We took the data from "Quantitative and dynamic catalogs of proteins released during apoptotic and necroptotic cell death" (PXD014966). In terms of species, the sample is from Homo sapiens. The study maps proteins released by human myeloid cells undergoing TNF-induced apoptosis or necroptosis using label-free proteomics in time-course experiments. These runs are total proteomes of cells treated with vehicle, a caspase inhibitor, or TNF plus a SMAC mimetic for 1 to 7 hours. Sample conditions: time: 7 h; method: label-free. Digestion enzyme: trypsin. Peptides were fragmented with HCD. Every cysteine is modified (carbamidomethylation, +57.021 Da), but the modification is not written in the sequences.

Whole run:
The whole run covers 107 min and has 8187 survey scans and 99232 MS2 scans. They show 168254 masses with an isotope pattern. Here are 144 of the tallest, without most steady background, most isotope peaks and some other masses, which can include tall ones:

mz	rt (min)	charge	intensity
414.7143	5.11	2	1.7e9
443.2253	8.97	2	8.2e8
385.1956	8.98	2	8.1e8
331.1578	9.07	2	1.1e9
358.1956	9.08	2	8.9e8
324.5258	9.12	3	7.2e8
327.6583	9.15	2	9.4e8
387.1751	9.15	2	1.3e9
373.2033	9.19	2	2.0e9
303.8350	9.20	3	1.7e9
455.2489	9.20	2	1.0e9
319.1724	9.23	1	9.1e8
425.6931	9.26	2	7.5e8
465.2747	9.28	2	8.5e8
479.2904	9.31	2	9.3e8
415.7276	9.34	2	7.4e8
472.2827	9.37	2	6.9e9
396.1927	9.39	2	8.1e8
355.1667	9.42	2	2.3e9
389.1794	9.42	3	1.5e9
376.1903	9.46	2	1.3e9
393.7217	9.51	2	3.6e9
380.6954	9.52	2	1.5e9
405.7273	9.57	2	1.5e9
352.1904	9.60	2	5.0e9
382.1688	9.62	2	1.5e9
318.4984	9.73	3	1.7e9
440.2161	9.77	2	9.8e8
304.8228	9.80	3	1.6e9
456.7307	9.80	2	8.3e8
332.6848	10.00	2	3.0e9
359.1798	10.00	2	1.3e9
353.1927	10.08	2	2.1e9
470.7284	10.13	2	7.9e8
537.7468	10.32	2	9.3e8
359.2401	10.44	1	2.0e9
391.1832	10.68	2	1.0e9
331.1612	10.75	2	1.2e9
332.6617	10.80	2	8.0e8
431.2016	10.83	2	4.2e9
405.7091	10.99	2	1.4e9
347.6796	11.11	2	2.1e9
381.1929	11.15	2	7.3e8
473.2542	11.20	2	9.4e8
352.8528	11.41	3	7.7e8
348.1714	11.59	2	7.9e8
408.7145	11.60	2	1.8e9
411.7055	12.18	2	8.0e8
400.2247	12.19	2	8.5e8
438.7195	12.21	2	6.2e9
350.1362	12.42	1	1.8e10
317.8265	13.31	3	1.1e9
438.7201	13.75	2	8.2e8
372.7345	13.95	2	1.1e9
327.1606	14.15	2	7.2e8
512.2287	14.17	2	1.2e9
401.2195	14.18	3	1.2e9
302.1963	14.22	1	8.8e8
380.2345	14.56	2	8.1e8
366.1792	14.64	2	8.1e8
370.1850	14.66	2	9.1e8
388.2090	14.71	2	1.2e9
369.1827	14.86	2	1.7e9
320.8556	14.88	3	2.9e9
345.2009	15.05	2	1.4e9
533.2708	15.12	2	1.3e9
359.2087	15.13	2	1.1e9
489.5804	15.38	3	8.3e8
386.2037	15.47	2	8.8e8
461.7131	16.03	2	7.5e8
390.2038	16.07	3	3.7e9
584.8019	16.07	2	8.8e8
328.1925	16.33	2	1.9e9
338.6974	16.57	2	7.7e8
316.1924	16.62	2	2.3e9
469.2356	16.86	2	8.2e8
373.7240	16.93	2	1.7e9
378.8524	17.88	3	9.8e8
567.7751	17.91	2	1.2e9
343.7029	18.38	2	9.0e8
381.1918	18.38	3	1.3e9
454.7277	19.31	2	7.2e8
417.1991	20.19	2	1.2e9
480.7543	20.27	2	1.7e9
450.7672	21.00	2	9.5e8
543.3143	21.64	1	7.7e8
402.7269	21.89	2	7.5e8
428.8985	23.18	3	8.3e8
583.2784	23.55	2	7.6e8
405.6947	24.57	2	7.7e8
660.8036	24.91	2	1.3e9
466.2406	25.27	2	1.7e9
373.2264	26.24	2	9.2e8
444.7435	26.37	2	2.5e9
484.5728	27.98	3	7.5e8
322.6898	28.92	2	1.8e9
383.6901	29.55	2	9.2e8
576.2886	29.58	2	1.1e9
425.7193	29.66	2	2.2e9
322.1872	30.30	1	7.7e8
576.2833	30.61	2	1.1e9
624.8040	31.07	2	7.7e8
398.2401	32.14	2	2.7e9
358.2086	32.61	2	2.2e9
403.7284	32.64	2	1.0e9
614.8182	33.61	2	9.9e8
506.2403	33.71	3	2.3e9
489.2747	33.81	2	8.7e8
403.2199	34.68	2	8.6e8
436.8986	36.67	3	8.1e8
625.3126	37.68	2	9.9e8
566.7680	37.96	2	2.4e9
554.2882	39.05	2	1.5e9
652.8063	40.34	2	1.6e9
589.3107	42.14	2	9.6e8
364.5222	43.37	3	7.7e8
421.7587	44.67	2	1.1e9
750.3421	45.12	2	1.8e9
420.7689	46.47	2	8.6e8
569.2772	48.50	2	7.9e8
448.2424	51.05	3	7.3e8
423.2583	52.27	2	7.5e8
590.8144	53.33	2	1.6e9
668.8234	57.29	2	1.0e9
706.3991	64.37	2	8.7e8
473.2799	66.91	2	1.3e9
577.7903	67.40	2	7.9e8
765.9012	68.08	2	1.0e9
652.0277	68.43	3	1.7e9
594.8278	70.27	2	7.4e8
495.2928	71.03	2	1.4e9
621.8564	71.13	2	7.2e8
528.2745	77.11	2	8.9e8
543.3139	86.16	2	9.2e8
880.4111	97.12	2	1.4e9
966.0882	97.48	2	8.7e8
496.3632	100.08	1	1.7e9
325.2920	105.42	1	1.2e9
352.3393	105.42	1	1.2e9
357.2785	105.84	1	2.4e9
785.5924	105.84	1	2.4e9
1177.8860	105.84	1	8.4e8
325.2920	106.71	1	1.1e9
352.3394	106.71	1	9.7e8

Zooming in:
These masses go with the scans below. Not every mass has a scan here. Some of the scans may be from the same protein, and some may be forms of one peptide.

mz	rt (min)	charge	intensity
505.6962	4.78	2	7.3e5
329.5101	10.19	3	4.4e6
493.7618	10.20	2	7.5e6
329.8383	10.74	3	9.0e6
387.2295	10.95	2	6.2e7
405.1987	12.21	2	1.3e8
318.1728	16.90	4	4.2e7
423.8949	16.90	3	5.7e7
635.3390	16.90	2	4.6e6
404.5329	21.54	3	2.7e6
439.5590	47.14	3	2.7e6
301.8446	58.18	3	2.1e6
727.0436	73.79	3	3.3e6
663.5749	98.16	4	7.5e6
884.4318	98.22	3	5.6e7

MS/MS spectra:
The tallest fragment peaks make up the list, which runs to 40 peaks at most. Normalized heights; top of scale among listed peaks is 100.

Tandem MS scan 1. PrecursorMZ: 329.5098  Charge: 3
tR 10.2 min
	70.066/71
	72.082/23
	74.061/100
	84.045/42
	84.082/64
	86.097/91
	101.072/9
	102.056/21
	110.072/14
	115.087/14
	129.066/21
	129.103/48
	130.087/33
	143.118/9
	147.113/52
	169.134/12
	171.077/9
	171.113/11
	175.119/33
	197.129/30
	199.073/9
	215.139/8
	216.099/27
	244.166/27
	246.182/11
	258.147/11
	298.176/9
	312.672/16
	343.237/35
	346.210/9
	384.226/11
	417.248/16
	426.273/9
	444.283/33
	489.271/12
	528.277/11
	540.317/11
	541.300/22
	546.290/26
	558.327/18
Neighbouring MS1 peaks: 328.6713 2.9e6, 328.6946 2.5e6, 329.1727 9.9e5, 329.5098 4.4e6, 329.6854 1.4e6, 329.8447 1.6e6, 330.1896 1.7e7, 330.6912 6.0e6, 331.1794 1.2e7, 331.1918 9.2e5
Marked peaks: y1 +K at 147.113, y1++ at 74.061, y2 +P at 244.166, b2 +KE at 258.147, y1-H2O at 129.103, y1-NH3 at 130.087, y4-H2O at 384.226, immonium P at 70.066, immonium E-H2O at 84.045, immonium K-NH3 at 84.082, immonium E at 102.056
Peptide matches:
1. KEETPGTPK | 0.90
Source protein: Translocation protein SEC62 (SEC62, Q99442)

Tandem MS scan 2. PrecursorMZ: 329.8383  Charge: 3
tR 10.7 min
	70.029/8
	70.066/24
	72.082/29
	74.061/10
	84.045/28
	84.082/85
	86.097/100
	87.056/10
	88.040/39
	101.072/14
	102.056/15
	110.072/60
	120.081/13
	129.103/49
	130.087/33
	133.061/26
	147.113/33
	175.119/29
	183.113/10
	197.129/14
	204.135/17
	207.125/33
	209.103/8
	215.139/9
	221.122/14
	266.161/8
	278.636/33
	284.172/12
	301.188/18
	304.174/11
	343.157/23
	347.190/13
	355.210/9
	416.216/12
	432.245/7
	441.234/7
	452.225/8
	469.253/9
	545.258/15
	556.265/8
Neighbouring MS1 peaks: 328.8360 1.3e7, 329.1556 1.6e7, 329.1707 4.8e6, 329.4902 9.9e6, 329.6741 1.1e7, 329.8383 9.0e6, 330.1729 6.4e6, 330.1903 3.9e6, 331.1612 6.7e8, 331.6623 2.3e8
Marked peaks: y1 +K at 147.113, y1++ at 74.061, y2 +G at 204.135, y4 +EV at 432.245, b2 +RF at 304.174, b3 +H at 441.234, b3++ at 221.122, b4 +D at 556.265, b4++ at 278.636, b5++ +E at 343.157, y1-H2O at 129.103, y1-NH3 at 130.087, immonium V at 72.082, immonium E-H2O at 84.045, immonium K-NH3 at 84.082, immonium D at 88.040, immonium E at 102.056, immonium H at 110.072, immonium F at 120.081
Peptide matches:
1. RFHDEVGK | 0.99
Source protein: ADP-ribosylation factor-binding protein GGA1 (GGA1, Q9UJY5)

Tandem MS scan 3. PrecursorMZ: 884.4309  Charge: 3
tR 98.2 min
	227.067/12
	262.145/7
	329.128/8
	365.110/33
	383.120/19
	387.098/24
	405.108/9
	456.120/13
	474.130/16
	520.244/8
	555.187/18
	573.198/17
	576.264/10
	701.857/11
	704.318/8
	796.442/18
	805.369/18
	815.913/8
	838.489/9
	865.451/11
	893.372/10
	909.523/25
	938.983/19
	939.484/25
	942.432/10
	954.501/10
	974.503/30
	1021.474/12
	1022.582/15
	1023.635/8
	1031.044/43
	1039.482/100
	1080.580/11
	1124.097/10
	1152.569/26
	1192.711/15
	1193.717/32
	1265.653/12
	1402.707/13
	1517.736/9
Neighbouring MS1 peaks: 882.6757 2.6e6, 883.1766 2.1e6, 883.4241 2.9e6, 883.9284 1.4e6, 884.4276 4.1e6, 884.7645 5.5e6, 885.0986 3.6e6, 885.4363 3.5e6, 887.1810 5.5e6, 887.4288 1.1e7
Marked peaks: y5 at 576.264, y6 +Q at 704.318, y7 +T at 805.369, y8 +H at 942.432, y9 +P at 1039.482, y9++ at 520.244, y10 +L at 1152.569, y11 +L at 1265.653, y12 +H at 1402.707, y12++ at 701.857, y13 +D at 1517.736, y14++ +L at 815.913, y15++ +V at 865.451, y16++ +F at 938.983, y18++ +LA at 1031.044, y19++ +V at 1080.580, y20++ +S at 1124.097, b3 +EDC at 405.108, b9 at 1021.474, b2-H2O at 227.067, b3-H2O at 387.098, b4-H2O at 474.130, b5-H2O at 573.198, y16++ M+1 at 939.484
Peptide matches:
1. EDCSVLAFVLDHLLPHTQNAEDK | 0.99
Source protein: E3 ubiquitin-protein ligase HUWE1 (HUWE1, Q7Z6Z7)

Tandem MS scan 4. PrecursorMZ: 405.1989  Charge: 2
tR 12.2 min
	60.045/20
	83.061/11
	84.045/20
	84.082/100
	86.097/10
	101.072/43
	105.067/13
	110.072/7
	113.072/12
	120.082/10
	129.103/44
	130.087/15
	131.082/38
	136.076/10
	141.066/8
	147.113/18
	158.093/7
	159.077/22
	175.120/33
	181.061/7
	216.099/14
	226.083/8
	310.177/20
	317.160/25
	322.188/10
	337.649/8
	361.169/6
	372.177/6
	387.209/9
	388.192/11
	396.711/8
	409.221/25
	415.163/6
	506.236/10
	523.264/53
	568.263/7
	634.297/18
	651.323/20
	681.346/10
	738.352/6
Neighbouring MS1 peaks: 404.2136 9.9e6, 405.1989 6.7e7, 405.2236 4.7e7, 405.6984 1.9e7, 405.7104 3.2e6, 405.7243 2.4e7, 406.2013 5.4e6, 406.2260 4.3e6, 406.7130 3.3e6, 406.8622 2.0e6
Marked peaks: y1 +R at 175.120, y2 +F at 322.188, y3 +S at 409.221, y4 +N at 523.264, y5 +Q at 651.323, y6 +S at 738.352, b2 +AS at 159.077, y1-NH3 at 158.093, y4-NH3 at 506.236, y5-NH3 at 634.297, y5-H2O++ at 317.160, y6-NH3++ at 361.169, b2-H2O at 141.066, a2 at 131.082, immonium S at 60.045, immonium Q-NH3 at 84.045, immonium Q at 101.072, immonium F at 120.082
Peptide matches:
1. ASQNSFR | 0.99
Source protein: Fumarate hydratase, mitochondrial (FH, P07954)

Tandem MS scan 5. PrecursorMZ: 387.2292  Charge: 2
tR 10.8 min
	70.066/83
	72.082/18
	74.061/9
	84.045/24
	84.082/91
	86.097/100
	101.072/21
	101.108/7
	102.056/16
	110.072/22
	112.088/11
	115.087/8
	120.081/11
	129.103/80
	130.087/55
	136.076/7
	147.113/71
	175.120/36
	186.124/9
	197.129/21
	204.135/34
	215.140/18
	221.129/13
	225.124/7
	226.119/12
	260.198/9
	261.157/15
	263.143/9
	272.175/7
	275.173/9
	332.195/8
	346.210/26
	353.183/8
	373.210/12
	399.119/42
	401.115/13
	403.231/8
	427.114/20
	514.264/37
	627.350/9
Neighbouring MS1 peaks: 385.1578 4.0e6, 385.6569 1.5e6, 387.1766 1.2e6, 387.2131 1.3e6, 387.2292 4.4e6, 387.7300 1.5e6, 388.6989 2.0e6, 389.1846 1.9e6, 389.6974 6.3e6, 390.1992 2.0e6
Marked peaks: y1 +K at 147.113, y2 +N at 261.157, y3 +A at 332.195, y4 +A at 403.231, b6 at 627.350, y1-H2O at 129.103, y1-NH3 at 130.087, y5-H2O at 514.264, immonium E-H2O at 84.045, immonium K-NH3 at 84.082, immonium L/I at 86.097, immonium K at 101.108, immonium E at 102.056
Peptide matches:
1. IKEAANK | 0.75

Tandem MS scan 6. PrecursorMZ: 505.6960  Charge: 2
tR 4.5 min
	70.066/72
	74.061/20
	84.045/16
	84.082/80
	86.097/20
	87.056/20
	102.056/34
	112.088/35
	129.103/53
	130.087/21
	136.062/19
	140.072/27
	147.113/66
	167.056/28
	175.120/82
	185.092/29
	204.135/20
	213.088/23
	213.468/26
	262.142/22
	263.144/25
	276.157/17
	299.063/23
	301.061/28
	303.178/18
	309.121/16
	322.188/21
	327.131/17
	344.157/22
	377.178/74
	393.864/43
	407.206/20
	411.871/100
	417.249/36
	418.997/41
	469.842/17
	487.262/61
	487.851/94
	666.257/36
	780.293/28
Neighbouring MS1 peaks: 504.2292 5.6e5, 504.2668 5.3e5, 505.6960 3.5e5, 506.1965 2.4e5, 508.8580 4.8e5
Marked peaks: y1 +R at 175.120, y3 +SD at 377.178, y5 +CE at 666.257, y6 +N at 780.293, b2-H2O at 213.088, b3-H2O at 327.131, a1 at 102.056, immonium T at 74.061, immonium E-H2O at 84.045, immonium N at 87.056, immonium R-NH3 at 112.088
Peptide matches:
1. ETNCESDR | 0.98
Source protein: E3 ubiquitin-protein ligase HUWE1 (HUWE1, Q7Z6Z7)

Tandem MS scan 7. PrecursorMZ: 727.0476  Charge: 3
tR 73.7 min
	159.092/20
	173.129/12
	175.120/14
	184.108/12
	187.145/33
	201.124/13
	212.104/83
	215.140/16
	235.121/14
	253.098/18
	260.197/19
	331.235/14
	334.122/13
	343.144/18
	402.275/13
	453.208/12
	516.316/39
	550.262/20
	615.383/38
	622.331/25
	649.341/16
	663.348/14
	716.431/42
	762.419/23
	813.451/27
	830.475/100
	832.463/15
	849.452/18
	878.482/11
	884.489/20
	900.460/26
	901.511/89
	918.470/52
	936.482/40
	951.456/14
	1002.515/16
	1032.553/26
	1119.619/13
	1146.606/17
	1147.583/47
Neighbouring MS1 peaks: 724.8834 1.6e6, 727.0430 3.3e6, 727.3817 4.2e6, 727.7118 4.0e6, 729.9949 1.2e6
Marked peaks: y2 +LK at 260.197, y3 +A at 331.235, y4 +A at 402.275, y5 +N at 516.316, y6 +V at 615.383, y7 +T at 716.431, y8 +N at 830.475, y9 +A at 901.511, y10 +M at 1032.553, y11 +N at 1146.606, y12++ +P at 622.331, b6 at 649.341, b7 +L at 762.419, b8 +S at 849.452, b9 +S at 936.482, b11 +PN at 1147.583, y8-NH3 at 813.451, y9-NH3 at 884.489, b9-H2O at 918.470, b19-H2O++ at 951.456, internal SL-CO at 173.129, internal PN-CO at 184.108, internal SL at 201.124, internal PN at 212.104, internal PH at 235.121, internal PNM at 343.144, internal HSLD at 453.208, internal PHSLD at 550.262, internal PHSLDL at 663.348
Peptide matches:
1. VPHSLDLSSPNMANTVNAALK | 0.99
Source protein: E3 ubiquitin-protein ligase HUWE1 (HUWE1, Q7Z6Z7)

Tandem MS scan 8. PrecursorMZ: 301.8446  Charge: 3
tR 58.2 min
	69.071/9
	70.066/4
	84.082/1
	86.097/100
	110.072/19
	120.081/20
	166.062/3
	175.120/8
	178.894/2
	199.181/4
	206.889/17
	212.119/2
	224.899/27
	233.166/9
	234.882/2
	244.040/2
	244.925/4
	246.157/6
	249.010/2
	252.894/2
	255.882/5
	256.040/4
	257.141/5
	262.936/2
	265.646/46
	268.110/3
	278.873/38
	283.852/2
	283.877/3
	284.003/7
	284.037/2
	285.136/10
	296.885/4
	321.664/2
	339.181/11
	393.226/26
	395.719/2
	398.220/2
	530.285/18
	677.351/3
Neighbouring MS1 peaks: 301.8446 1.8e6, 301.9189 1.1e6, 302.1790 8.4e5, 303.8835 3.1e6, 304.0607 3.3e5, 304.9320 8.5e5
Marked peaks: y1 +R at 175.120, y2 +A at 246.157, y3 +F at 393.226, y4 +H at 530.285, y4++ at 265.646, y5 +F at 677.351, y5++ at 339.181, y6++ +L at 395.719, a2 at 199.181, internal FH-CO at 257.141, internal FH at 285.136, internal LFH at 398.220, immonium L/I at 86.097, immonium H at 110.072, immonium F at 120.081
Peptide matches:
1. ILFHFAR | 0.99
Source protein: ADP-ribosylation factor-binding protein GGA1 (GGA1, Q9UJY5)

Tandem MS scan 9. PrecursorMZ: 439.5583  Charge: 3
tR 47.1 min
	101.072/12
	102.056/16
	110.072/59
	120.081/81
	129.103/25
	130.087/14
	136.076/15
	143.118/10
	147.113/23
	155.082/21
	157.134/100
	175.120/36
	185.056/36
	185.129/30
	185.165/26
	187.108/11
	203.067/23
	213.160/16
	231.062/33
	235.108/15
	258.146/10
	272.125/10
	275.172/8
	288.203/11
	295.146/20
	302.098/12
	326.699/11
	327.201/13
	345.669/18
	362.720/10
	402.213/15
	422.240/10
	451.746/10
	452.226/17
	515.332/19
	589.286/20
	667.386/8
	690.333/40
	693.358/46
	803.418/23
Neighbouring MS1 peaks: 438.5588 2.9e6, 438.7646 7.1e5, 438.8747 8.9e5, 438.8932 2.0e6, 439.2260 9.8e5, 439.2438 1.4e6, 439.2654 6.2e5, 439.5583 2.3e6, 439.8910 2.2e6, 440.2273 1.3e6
Marked peaks: y1 +R at 175.120, y3 +YN at 452.226, y4 +H at 589.286, y4++ at 295.146, y5 +T at 690.333, y5++ at 345.669, y6 +I at 803.418, y6++ at 402.213, y7++ +V at 451.746, b2 +DD at 231.062, b3 +A at 302.098, a2 at 203.067, immonium H at 110.072, immonium Y at 136.076
Peptide matches:
1. DDALVITHYNR | 0.99
Source protein: Zinc finger protein ZPR1 (ZPR1, O75312)

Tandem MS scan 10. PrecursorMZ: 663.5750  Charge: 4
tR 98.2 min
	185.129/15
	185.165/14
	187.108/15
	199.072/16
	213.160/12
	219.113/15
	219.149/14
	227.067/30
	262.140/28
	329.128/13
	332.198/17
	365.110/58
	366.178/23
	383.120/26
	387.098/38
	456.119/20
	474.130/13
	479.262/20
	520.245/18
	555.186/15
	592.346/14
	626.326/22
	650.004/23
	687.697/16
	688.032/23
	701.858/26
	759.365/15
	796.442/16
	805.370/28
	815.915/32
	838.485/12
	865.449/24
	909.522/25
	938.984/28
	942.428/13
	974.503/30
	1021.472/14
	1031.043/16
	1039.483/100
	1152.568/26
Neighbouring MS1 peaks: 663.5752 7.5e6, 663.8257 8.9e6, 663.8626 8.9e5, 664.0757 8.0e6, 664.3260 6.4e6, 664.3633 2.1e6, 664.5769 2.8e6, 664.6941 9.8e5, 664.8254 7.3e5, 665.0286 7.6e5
Same neutral mass as scan 3, at another charge and at about the same time. Recurring here: scan 3's y9, y9++, y10, y12++, y14++, y15++, y16++ and y18++.
Marked peaks: y2 +DK at 262.140, y7 at 805.370, y8 +H at 942.428, y9 +P at 1039.483, y9++ at 520.245, y10 +L at 1152.568, y12++ +HL at 701.858, y14++ +LD at 815.915, y15++ +V at 865.449, y16++ +F at 938.984, y16+++ at 626.326, y18++ +LA at 1031.043, y18+++ at 687.697, b9 at 1021.472, b2-H2O at 227.067, b3-H2O at 387.098, b4-H2O at 474.130, internal LA at 185.129, internal VL-CO at 185.165, internal SV at 187.108, internal VL at 213.160, internal AF at 219.113, internal LAF at 332.198, internal LDH at 366.178, internal LDHL at 479.262, y18+++ M+1 at 688.032
Peptide matches:
1. EDCSVLAFVLDHLLPHTQNAEDK | 0.99
Source protein: E3 ubiquitin-protein ligase HUWE1 (HUWE1, Q7Z6Z7)

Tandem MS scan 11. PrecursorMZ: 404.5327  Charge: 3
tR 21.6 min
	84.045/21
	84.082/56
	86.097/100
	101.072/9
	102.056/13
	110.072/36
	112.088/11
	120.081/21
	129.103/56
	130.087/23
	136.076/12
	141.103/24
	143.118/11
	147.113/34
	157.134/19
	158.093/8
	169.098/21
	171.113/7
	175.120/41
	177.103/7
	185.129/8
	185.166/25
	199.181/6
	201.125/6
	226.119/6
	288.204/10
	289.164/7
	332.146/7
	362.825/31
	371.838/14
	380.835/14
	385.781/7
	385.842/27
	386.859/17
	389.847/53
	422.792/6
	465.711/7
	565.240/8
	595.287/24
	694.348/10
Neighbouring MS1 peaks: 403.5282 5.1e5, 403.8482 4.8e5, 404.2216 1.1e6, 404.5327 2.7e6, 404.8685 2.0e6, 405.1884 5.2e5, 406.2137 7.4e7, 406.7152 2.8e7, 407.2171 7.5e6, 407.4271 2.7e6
Marked peaks: y1 +K at 147.113, y5 at 565.240, y8++ +LDH at 465.711, b2 +PA at 169.098, y1-H2O at 129.103, y1-NH3 at 130.087, a2 at 141.103, immonium K-NH3 at 84.082, immonium L/I at 86.097, immonium H at 110.072
Peptide matches:
1. PAILDHCSGNK | 0.70
Source protein: Actin-related protein 8 (ACTR8, Q9H981), if the peptide is right

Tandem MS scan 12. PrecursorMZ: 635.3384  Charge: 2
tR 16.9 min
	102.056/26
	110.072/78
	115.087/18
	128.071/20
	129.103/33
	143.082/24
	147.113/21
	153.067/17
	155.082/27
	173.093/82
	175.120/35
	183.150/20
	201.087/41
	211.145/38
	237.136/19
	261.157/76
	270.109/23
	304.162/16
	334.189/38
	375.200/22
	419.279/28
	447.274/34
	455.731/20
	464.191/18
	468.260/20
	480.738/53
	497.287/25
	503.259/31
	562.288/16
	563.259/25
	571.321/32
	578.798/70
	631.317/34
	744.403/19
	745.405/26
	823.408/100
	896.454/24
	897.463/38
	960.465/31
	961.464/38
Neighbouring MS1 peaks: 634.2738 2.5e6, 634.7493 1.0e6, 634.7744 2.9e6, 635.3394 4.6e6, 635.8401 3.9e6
Marked peaks: y1 +K at 147.113, y2 +N at 261.157, y4 +HV at 497.287, y7 +PND at 823.408, y8 +H at 960.465, y8++ at 480.738, y10++ +PV at 578.798, b2 +IP at 211.145, b4 +VH at 447.274, b8++ at 455.731, b10++ +VN at 562.288, y1-H2O at 129.103, a2 at 183.150, a4 at 419.279, internal VH at 237.136, internal PVH at 334.189, internal HPND at 464.191, internal PNDHV at 563.259, immonium H at 110.072
Peptide matches:
1. IPVHPNDHVNK | 0.99
Source protein: Fumarate hydratase, mitochondrial (FH, P07954)

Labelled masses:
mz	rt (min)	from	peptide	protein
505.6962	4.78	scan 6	ETNCESDR	HUWE1
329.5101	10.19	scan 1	KEETPGTPK	SEC62
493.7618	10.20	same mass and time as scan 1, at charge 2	KEETPGTPK	SEC62
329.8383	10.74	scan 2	RFHDEVGK	GGA1
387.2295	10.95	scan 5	IKEAANK (uncertain)	-
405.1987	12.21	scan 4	ASQNSFR	FH
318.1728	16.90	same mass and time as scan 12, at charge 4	IPVHPNDHVNK	FH
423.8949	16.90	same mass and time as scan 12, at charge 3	IPVHPNDHVNK	FH
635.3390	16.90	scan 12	IPVHPNDHVNK	FH
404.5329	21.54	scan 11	PAILDHCSGNK (uncertain)	ACTR8, if the peptide is right
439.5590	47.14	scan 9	DDALVITHYNR	ZPR1
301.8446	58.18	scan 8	ILFHFAR	GGA1
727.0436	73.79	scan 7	VPHSLDLSSPNMANTVNAALK	HUWE1
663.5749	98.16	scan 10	EDCSVLAFVLDHLLPHTQNAEDK	HUWE1
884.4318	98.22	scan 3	EDCSVLAFVLDHLLPHTQNAEDK	HUWE1

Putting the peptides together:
- Scans 2 and 8: 2 peptides of ADP-ribosylation factor-binding protein GGA1 (GGA1, Q9UJY5). These scans cover residues 80-87 and 525-531 of its 639 residues.
- Scans 3, 6, 7 and 10: 3 peptides of E3 ubiquitin-protein ligase HUWE1 (HUWE1, Q7Z6Z7). These scans cover residues 2104-2126, 2228-2248 and 3358-3365 of its 4374 residues.
- Scans 4 and 12: 2 peptides of Fumarate hydratase, mitochondrial (FH, P07954). These scans cover residues 45-51 and 173-183 of its 510 residues.